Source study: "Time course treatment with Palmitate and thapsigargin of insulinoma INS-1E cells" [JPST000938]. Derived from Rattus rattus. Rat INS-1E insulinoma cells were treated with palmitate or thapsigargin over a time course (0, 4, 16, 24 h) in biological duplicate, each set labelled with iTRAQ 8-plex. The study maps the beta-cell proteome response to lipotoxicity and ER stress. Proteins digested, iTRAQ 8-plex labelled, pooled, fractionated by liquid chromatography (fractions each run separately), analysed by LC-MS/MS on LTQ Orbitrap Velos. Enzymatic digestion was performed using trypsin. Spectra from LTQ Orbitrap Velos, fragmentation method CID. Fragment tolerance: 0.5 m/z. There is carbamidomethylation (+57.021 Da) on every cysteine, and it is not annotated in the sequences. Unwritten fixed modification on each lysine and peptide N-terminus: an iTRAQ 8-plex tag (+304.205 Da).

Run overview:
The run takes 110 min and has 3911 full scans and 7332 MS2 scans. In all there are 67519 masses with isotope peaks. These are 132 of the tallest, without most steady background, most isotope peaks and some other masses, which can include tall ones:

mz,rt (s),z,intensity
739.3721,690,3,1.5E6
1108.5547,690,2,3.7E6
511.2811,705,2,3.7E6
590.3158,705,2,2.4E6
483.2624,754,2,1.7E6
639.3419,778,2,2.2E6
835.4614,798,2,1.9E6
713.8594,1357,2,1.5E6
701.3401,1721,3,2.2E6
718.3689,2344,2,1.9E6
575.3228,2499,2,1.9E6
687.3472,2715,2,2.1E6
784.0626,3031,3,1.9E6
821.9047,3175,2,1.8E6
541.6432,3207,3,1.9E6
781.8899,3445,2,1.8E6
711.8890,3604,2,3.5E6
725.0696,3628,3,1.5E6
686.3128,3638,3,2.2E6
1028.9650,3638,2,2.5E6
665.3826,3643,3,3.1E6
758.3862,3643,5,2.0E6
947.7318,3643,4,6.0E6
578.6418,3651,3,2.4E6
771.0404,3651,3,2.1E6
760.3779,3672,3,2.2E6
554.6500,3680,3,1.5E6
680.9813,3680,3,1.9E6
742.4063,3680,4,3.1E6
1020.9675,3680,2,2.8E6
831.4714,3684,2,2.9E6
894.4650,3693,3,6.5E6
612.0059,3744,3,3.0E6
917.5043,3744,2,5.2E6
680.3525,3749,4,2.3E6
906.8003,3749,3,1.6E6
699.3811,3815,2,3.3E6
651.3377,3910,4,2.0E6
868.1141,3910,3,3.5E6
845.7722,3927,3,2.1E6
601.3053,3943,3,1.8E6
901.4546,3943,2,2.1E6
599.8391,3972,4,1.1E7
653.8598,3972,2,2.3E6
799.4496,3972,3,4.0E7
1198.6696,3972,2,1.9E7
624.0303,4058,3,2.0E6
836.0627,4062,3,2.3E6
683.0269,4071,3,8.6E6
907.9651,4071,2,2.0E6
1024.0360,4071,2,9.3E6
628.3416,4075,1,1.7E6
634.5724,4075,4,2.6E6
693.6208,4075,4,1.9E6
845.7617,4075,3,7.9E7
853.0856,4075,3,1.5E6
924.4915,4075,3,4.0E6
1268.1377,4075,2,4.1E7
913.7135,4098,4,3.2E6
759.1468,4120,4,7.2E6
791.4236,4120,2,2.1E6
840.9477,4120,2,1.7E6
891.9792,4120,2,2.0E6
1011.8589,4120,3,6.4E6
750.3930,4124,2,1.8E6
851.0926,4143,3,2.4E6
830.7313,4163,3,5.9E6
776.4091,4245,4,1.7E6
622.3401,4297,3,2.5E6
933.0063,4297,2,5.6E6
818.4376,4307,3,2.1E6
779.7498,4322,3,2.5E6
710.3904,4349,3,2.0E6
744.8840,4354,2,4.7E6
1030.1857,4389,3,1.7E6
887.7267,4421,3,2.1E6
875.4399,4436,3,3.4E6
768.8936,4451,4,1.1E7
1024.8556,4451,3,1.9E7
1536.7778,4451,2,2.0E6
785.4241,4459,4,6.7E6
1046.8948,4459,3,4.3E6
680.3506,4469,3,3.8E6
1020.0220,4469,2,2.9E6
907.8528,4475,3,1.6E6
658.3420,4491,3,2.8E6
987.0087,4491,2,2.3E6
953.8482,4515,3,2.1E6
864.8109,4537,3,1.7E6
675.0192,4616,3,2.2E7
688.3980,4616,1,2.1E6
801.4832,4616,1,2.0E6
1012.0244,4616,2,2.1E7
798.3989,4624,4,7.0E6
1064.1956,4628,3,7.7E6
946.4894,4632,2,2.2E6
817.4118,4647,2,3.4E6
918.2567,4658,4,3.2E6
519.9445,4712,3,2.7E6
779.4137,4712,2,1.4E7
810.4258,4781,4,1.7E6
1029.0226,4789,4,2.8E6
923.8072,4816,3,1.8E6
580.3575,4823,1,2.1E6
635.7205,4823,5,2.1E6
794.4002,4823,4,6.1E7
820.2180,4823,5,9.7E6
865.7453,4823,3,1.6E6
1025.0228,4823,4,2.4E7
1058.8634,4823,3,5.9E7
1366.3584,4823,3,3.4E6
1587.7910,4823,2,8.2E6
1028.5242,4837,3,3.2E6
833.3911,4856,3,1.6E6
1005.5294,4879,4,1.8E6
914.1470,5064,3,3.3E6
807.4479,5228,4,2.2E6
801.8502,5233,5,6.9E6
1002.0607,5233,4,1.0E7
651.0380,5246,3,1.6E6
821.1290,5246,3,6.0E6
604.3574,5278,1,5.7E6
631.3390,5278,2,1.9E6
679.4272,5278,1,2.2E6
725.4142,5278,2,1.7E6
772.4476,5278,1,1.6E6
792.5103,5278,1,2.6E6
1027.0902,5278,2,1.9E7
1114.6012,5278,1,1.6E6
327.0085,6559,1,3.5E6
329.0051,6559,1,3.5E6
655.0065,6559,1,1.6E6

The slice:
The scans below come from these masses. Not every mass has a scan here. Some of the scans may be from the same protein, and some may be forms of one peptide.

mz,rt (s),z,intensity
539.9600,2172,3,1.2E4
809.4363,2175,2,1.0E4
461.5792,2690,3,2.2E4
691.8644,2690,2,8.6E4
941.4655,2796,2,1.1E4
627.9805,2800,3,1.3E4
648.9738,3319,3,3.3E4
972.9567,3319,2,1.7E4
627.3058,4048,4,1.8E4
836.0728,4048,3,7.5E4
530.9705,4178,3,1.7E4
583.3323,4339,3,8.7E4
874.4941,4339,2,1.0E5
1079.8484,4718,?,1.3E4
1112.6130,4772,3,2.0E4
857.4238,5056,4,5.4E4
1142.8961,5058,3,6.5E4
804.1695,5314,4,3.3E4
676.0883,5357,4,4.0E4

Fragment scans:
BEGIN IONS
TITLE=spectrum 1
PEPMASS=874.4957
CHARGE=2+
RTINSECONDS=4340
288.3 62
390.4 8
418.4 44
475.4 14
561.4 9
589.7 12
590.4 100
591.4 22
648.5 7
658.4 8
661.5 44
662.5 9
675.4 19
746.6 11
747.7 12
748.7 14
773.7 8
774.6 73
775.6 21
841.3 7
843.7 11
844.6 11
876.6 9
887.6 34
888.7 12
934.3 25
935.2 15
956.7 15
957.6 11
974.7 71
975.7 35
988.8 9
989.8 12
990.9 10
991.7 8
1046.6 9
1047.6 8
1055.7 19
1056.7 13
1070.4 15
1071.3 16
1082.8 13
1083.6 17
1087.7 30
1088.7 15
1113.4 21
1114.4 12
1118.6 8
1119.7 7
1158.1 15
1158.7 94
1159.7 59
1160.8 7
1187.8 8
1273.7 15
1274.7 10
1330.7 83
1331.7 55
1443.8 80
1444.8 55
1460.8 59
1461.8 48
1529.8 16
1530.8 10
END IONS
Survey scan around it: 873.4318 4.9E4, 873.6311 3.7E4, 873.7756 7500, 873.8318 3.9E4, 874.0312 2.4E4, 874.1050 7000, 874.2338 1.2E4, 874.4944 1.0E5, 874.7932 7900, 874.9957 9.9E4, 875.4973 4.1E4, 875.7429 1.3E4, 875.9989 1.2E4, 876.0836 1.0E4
Proposed peptides:
1) LGDAILSVNGTDLR [99%]
Protein: Beta-2-syntrophin (Sntb2, D3ZMX6, Rattus norvegicus)
What each peak is: 288.3 (y2), 561.4 (y5), 675.4 (y6), 1087.7 (y10), 1158.7 (y11), 1273.7 (y12), 1330.7 (y13), 418.4 (b1), 475.4 (b2), 590.4 (b3), 661.5 (b4), 887.6 (b6), 1187.8 (b9), 1460.8 (b12), 658.4 (y6-NH3), 956.7 (b7-H2O), 1055.7 (b8-H2O), 390.4 (a1), 746.6 (a5), 774.6 (b5 or y7), 974.7 (y9 or b7), 591.4 (b3 isotope), 662.5 (b4 isotope), 888.7 (b6 isotope), 1056.7 (b8-H2O isotope), 1088.7 (y10 isotope), 1159.7 (y11 isotope), 1274.7 (y12 isotope), 1331.7 (y13 isotope), 1461.8 (b12 isotope)

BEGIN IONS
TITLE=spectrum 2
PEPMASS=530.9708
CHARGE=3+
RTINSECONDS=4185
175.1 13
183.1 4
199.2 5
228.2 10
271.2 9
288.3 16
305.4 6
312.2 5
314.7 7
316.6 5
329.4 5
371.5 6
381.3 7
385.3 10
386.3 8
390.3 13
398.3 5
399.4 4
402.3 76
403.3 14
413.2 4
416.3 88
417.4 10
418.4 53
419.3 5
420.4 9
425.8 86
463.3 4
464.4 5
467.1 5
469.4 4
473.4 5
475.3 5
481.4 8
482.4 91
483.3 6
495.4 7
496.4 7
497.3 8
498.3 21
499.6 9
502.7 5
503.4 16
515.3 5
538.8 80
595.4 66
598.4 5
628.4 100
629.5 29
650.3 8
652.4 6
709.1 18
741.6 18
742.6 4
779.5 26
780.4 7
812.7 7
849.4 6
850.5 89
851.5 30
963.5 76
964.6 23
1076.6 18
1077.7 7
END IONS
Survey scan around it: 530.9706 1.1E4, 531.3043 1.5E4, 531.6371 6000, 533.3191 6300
Proposed peptides:
1) DTEEALLINLR [99%]
Protein: RPTOR independent companion of MTOR, complex 2 (Rictor, A0A8I5ZNG4, Rattus norvegicus)
What each peak is: 175.1 (y1), 288.3 (y2), 402.3 (y3), 515.3 (y4), 628.4 (y5), 314.7 (y5 2+), 741.6 (y6), 371.5 (y6 2+), 812.7 (y7), 420.4 (b1), 650.3 (b3), 779.5 (b4), 390.3 (b4 2+), 850.5 (b5), 425.8 (b5 2+), 963.5 (b6), 482.4 (b6 2+), 1076.6 (b7), 538.8 (b7 2+), 595.4 (b8 2+), 652.4 (b9 2+), 709.1 (b10 2+), 271.2 (y2-NH3), 385.3 (y3-NH3), 497.3 (y4-H2O), 498.3 (y4-NH3), 503.4 (b2-H2O), 473.4 (b6-H2O 2+), 403.3 (y3 isotope), 629.5 (y5 isotope), 742.6 (y6 isotope), 780.4 (b4 isotope), 851.5 (b5 isotope), 964.6 (b6 isotope), 1077.7 (b7 isotope)

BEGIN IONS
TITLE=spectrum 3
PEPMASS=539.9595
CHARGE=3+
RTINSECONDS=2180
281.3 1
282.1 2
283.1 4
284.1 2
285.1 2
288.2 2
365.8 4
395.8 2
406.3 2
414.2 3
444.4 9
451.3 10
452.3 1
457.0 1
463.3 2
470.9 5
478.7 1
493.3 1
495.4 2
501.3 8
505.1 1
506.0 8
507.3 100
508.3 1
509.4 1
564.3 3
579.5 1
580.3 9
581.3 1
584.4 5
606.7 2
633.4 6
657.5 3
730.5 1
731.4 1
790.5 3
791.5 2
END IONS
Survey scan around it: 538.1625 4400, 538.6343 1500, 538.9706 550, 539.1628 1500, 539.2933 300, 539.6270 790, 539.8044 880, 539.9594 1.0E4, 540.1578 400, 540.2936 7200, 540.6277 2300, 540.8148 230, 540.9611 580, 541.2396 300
Proposed peptides:
1) TSAS[Phospho]PPLEK [99%]
Protein: Nuclear ubiquitous casein and cyclin-dependent kinase substrate 1 (Nucks1, Q9EPJ0, Rattus norvegicus)
What each peak is: 451.3 (y1), 580.3 (y2), 790.5 (y4), 444.4 (y5 2+), 564.3 (b3), 584.4 (b8 2+), 633.4 (b4-H3PO4), 365.8 (b5-H3PO4 2+), 414.2 (b6-H3PO4 2+), 470.9 (b7-H3PO4 2+), 507.3 (p-H3PO4 3+), 452.3 (y1 isotope), 581.3 (y2 isotope)

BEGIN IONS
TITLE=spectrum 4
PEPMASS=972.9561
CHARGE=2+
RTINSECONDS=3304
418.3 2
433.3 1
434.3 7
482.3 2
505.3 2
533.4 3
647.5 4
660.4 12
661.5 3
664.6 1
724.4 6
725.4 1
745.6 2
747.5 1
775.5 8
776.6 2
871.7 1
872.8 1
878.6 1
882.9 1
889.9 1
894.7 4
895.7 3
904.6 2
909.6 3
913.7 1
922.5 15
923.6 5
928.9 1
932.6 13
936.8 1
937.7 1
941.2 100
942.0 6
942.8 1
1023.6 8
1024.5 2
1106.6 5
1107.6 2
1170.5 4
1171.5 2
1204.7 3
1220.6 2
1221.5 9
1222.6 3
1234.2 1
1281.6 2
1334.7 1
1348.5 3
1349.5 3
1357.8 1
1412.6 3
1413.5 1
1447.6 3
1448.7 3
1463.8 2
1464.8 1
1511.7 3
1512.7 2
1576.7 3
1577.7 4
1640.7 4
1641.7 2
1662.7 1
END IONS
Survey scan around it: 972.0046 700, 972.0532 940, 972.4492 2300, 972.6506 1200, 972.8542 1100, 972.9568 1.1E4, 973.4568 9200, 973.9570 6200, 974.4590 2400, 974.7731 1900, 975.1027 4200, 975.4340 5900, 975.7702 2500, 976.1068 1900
Proposed peptides:
1) EVNQFPSDIECM[Oxidation]R [99%]
Protein: a variant or close relative of Ankyrin repeat domain-containing protein 17 (Ankrd17, A0A8I6AAR9, Rattus norvegicus)
What each peak is: 482.3 (y3), 724.4 (y5), 1023.6 (y8), 1170.5 (y9), 1412.6 (y11), 1511.7 (y12), 434.3 (b1), 533.4 (b2), 647.5 (b3), 775.5 (b4), 922.5 (b5), 1106.6 (b7), 1221.5 (b8), 1334.7 (b9), 1463.8 (b10), 1204.7 (b8-NH3), 725.4 (y5 isotope), 776.6 (b4 isotope), 923.6 (b5 isotope), 1024.5 (y8 isotope), 1107.6 (b7 isotope), 1171.5 (y9 isotope), 1222.6 (b8 isotope), 1413.5 (y11 isotope), 1464.8 (b10 isotope), 1512.7 (y12 isotope)

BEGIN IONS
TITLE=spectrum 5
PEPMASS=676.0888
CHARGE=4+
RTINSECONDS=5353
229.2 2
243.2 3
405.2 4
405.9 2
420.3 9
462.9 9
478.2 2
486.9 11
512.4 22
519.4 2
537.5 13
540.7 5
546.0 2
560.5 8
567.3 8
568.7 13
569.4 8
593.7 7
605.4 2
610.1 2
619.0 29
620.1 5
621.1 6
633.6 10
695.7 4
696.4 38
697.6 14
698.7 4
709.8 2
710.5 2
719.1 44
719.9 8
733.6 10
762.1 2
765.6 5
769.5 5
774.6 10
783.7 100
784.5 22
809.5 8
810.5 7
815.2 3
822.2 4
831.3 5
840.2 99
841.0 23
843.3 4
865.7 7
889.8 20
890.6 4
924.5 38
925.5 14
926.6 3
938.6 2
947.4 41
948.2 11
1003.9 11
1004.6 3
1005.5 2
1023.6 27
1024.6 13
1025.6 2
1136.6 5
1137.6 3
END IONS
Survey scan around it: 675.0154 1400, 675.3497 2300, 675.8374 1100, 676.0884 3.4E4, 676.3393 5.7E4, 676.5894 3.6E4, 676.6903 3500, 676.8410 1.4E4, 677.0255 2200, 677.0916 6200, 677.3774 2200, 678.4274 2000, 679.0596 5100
Proposed peptides:
1) DFELDVLEEAYTTEHW[Dioxidation]LVR [80%]
Protein: Dolichyl-diphosphooligosaccharide--protein glycosyltransferase subunit STT3A (Stt3a, A0A8I6AND0, Rattus norvegicus), if the peptide is right
What each peak is: 605.4 (y4), 486.9 (y7 2+), 537.5 (y8 2+), 619.0 (y9 2+), 719.1 (y11 2+), 783.7 (y12 2+), 840.2 (y13 2+), 889.8 (y14 2+), 947.4 (y15 2+), 1003.9 (y16 2+), 420.3 (b1), 567.3 (b2), 696.4 (b3), 809.5 (b4), 924.5 (b5), 462.9 (b5 2+), 1023.6 (b6), 512.4 (b6 2+), 1136.6 (b7), 633.6 (b8 2+), 733.6 (b10 2+), 865.7 (b12 2+), 774.6 (y12-H2O 2+), 697.6 (b3 isotope), 925.5 (b5 isotope), 1024.6 (b6 isotope), 1137.6 (b7 isotope)

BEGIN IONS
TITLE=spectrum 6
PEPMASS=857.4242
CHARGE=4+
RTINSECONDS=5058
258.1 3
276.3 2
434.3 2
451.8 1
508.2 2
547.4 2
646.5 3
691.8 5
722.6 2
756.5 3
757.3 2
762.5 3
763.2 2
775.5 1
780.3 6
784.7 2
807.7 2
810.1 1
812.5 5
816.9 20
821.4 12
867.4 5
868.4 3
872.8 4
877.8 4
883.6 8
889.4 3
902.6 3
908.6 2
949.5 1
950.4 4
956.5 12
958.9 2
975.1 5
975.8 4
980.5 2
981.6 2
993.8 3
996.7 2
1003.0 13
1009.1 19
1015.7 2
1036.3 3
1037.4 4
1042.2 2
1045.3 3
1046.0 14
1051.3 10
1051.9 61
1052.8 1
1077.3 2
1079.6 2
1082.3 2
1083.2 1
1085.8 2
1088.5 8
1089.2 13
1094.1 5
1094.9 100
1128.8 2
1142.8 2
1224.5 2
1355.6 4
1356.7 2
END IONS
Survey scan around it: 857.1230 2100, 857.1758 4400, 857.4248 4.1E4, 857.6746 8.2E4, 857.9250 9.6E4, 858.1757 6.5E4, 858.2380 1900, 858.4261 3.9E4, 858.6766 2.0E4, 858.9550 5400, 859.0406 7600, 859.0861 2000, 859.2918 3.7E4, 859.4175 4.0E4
Proposed peptides:
1) EIVQQLIDEYHAATRPDYISW[Dioxidation]GTQEQ [85%]
Protein: Tubulin gamma-1 chain (Tubg1, P83888, Rattus norvegicus)
What each peak is: 276.3 (y2), 780.3 (y6), 867.4 (y7), 980.5 (y8), 1355.6 (y11), 877.8 (y15 2+), 434.3 (b1), 547.4 (b2), 646.5 (b3), 902.6 (b5), 1051.3 (b24 3+), 258.1 (y2-H2O), 868.4 (y7 isotope), 1356.7 (y11 isotope)

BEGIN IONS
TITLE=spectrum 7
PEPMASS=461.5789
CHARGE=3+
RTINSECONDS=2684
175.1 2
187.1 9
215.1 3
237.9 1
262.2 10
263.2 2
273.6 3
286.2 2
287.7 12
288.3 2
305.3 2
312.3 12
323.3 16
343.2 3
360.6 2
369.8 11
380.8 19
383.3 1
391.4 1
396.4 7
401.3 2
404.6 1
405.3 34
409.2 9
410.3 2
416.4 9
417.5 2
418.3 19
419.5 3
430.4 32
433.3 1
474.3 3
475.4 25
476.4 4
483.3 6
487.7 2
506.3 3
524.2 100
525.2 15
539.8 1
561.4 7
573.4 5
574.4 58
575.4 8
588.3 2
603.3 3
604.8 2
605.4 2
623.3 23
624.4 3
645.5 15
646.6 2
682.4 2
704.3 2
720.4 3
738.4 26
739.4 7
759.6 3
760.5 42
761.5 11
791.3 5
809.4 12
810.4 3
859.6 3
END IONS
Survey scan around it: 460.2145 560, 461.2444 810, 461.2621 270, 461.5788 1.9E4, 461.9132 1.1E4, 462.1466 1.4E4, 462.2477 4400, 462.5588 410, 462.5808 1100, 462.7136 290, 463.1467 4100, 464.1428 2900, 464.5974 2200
Proposed peptides:
1) IGVADVDM[Oxidation]SR [99%]
Protein: SPRY domain-containing protein 4 (Spryd4, Q4FZT8, Rattus norvegicus)
What each peak is: 262.2 (y2), 409.2 (y3), 524.2 (y4), 623.3 (y5), 312.3 (y5 2+), 738.4 (y6), 369.8 (y6 2+), 809.4 (y7), 405.3 (y7 2+), 483.3 (y9 2+), 418.3 (b1), 475.4 (b2), 574.4 (b3), 287.7 (b3 2+), 645.5 (b4), 323.3 (b4 2+), 760.5 (b5), 380.8 (b5 2+), 859.6 (b6), 430.4 (b6 2+), 561.4 (b8 2+), 506.3 (y4-H2O), 720.4 (y6-H2O), 410.3 (y3 isotope), 419.5 (b1 isotope), 476.4 (b2 isotope), 525.2 (y4 isotope), 575.4 (b3 isotope), 624.4 (y5 isotope), 646.6 (b4 isotope), 739.4 (y6 isotope), 761.5 (b5 isotope), 810.4 (y7 isotope)

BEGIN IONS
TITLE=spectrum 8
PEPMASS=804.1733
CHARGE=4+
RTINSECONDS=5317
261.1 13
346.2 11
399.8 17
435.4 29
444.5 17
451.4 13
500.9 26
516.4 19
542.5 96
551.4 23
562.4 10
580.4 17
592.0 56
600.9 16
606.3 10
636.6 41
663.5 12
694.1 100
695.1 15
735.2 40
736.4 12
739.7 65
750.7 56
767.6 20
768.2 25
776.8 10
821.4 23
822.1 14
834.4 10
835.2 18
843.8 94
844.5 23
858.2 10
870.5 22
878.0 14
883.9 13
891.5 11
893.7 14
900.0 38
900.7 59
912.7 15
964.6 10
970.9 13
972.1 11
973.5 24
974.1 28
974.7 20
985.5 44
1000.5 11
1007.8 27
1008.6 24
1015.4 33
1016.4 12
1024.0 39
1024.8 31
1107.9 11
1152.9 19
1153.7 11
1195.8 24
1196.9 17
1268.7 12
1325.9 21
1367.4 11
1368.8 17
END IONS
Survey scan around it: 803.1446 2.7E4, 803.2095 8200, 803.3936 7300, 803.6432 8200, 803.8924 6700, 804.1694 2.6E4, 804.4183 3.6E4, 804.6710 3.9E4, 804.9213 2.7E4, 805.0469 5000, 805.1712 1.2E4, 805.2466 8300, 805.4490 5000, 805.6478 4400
Proposed peptides:
1) HSEASALTVADLADLFTKESEELE [99%]
Protein: SNF2 histone linker PHD RING helicase (Shprh, A0A8I6A1C4, Rattus norvegicus)
What each peak is: 261.1 (y2), 606.3 (y5), 735.2 (y6), 1268.7 (y8), 858.2 (y12 2+), 1007.8 (y15 2+), 1107.9 (y17 2+), 444.5 (b6 2+), 1000.5 (b7), 500.9 (b7 2+), 551.4 (b8 2+), 600.9 (b9 2+), 636.6 (b10 2+), 694.1 (b11 2+), 750.7 (b12 2+), 843.8 (b14 2+), 900.0 (b15 2+), 973.5 (b16 2+), 1024.0 (b17 2+), 985.5 (b22 3+), 1368.8 (b11-H2O), 834.4 (b14-H2O 2+), 964.6 (b16-H2O 2+), 736.4 (y6 isotope)

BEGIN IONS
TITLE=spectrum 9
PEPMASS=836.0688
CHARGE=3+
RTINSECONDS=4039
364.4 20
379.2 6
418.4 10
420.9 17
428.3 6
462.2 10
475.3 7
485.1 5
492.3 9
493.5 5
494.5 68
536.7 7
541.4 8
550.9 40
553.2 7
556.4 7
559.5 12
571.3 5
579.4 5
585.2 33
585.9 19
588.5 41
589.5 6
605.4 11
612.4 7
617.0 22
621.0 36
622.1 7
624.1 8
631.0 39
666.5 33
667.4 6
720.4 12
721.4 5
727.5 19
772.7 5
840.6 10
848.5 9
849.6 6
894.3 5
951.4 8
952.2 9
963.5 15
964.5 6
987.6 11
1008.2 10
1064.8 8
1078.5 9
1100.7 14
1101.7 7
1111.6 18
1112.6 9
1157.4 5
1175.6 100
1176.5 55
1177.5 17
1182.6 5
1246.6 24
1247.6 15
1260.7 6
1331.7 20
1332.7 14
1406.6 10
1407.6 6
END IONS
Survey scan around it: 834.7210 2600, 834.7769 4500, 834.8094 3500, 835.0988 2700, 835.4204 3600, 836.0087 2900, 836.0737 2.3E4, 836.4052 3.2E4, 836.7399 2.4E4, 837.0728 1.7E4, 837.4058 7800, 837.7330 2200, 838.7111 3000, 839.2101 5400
Proposed peptides:
1) LGHDLM[Oxidation]LCAPDDQDLLM[Oxidation]GR [99%]
Protein: HAUS augmin-like complex, subunit 7 (Haus7, A0A0G2JYQ1, Rattus norvegicus)
What each peak is: 379.2 (y3), 492.3 (y4), 605.4 (y5), 720.4 (y6), 848.5 (y7), 963.5 (y8), 1078.5 (y9), 1175.6 (y10), 588.5 (y10 2+), 1246.6 (y11), 624.1 (y11 2+), 1406.6 (y12), 418.4 (b1), 475.3 (b2), 612.4 (b3), 727.5 (b4), 364.4 (b4 2+), 840.6 (b5), 420.9 (b5 2+), 987.6 (b6), 494.5 (b6 2+), 1100.7 (b7), 550.9 (b7 2+), 1260.7 (b8), 631.0 (b8 2+), 1331.7 (b9), 666.5 (b9 2+), 772.7 (b11 2+), 951.4 (b14 2+), 1008.2 (b15 2+), 1064.8 (b16 2+), 579.4 (y10-H2O 2+), 721.4 (y6 isotope), 849.6 (y7 isotope), 964.5 (y8 isotope), 1101.7 (b7 isotope), 1176.5 (y10 isotope), 1247.6 (y11 isotope), 1332.7 (b9 isotope), 1407.6 (y12 isotope)

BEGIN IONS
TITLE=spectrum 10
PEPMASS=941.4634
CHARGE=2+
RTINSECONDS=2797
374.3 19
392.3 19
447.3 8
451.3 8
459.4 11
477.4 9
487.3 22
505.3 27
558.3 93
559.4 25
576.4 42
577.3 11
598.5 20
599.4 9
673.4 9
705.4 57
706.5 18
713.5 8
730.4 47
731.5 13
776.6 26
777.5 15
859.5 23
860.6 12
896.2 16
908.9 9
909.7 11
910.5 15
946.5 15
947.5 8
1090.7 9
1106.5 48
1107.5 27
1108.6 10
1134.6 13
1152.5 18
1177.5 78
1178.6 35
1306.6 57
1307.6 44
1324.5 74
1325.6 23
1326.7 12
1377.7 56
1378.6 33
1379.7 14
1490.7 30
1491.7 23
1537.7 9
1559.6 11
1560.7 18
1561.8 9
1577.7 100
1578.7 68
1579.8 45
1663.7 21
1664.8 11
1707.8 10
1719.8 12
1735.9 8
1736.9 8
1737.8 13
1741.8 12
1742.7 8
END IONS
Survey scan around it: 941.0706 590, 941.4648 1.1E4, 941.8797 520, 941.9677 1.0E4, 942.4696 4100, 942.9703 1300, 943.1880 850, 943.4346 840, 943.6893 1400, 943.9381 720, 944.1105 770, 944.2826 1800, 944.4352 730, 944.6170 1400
Proposed peptides:
1) SLAEACSEGDVNAVR [99%]
Protein: Ankyrin repeat domain-containing protein 17 (Ankrd17, A0A8I6AAR9, Rattus norvegicus)
What each peak is: 459.4 (y4), 558.3 (y5), 673.4 (y6), 730.4 (y7), 859.5 (y8), 946.5 (y9), 1106.5 (y10), 1177.5 (y11), 1306.6 (y12), 1377.7 (y13), 1490.7 (y14), 392.3 (b1), 505.3 (b2), 576.4 (b3), 705.4 (b4), 776.6 (b5), 1152.5 (b8), 1324.5 (b10), 1537.7 (b12), 1707.8 (b14), 487.3 (b2-H2O), 1134.6 (b8-H2O), 477.4 (a2), 559.4 (y5 isotope), 577.3 (b3 isotope), 706.5 (b4 isotope), 731.5 (y7 isotope), 777.5 (b5 isotope), 860.6 (y8 isotope), 947.5 (y9 isotope), 1107.5 (y10 isotope), 1178.6 (y11 isotope), 1307.6 (y12 isotope), 1325.6 (b10 isotope), 1378.6 (y13 isotope), 1491.7 (y14 isotope)

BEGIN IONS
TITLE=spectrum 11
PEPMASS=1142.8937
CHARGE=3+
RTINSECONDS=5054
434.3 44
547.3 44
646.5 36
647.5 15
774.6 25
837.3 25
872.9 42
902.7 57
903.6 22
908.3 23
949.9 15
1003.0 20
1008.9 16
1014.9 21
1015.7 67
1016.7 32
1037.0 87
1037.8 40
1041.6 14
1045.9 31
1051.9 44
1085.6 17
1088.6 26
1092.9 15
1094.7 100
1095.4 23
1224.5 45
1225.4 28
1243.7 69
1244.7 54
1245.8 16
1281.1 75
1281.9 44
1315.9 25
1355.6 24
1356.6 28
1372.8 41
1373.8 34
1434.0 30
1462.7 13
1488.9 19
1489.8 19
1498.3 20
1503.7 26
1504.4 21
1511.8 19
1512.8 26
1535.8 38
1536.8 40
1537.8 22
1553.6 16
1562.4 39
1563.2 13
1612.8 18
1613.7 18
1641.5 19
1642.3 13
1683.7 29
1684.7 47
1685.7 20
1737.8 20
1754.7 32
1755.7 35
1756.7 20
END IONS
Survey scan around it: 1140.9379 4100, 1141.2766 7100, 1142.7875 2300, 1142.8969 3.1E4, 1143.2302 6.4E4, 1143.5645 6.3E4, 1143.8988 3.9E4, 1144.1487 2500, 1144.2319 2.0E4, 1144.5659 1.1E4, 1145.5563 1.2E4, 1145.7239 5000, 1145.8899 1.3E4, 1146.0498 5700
The same neutral mass as scan 6, at another charge and at about the same time. Shared peaks include that scan's b1, b2, b3, b5 and y11.
Proposed peptides:
1) EIVQQLIDEYHAATRPDYISW[Dioxidation]GTQEQ [80%]
Protein: Tubulin gamma-1 chain (Tubg1, P83888, Rattus norvegicus), if the peptide is right
What each peak is: 1355.6 (y11), 1511.8 (y12), 1612.8 (y13), 1683.7 (y14), 1754.7 (y15), 1092.9 (y18 2+), 434.3 (b1), 547.3 (b2), 646.5 (b3), 774.6 (b4), 902.7 (b5), 1015.7 (b6), 1243.7 (b8), 1372.8 (b9), 1535.8 (b10), 908.3 (b13 2+), 1037.0 (b15 2+), 1085.6 (b16 2+), 1224.5 (b18 2+), 1281.1 (b19 2+), 1008.9 (b23 3+), 1737.8 (y15-NH3), 647.5 (b3 isotope), 903.6 (b5 isotope), 1016.7 (b6 isotope), 1244.7 (b8 isotope), 1373.8 (b9 isotope), 1536.8 (b10 isotope), 1613.7 (y13 isotope), 1755.7 (y15 isotope)

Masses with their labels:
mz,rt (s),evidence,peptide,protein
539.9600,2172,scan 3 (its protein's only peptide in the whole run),TSAS[Phospho]PPLEK,Nucks1 (rests on one peptide)
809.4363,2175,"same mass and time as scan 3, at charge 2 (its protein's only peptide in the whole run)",TSAS[Phospho]PPLEK,Nucks1 (rests on one peptide)
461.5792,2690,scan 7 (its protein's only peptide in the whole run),IGVADVDM[Oxidation]SR,Spryd4 (rests on one peptide)
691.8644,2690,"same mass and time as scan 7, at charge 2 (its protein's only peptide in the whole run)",IGVADVDM[Oxidation]SR,Spryd4 (rests on one peptide)
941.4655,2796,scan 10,SLAEACSEGDVNAVR,Ankrd17
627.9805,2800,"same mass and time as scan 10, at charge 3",SLAEACSEGDVNAVR,Ankrd17
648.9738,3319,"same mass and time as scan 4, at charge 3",EVNQFPSDIECM[Oxidation]R,a variant or close relative of Ankrd17
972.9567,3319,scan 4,EVNQFPSDIECM[Oxidation]R,a variant or close relative of Ankrd17
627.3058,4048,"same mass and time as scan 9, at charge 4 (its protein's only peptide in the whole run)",LGHDLM[Oxidation]LCAPDDQDLLM[Oxidation]GR,Haus7 (rests on one peptide)
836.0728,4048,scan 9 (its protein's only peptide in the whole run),LGHDLM[Oxidation]LCAPDDQDLLM[Oxidation]GR,Haus7 (rests on one peptide)
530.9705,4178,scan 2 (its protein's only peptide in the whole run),DTEEALLINLR,Rictor (rests on one peptide)
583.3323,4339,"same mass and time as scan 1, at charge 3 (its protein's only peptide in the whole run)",LGDAILSVNGTDLR,Sntb2 (rests on one peptide)
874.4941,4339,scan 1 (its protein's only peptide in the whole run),LGDAILSVNGTDLR,Sntb2 (rests on one peptide)
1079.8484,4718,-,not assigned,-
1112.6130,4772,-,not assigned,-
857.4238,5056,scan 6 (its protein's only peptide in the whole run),EIVQQLIDEYHAATRPDYISW[Dioxidation]GTQEQ,Tubg1 (rests on one peptide)
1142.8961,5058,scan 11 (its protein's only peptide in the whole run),EIVQQLIDEYHAATRPDYISW[Dioxidation]GTQEQ (uncertain),"Tubg1, if the peptide is right (rests on one peptide)"
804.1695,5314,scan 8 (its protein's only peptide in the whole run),HSEASALTVADLADLFTKESEELE,Shprh (rests on one peptide)
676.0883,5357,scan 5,DFELDVLEEAYTTEHW[Dioxidation]LVR (uncertain),"Stt3a, if the peptide is right"

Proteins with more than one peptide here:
- Scans 4 and 10: 2 peptides of Ankyrin repeat domain-containing protein 17 (Ankrd17, A0A8I6AAR9, Rattus norvegicus) or of its close relatives.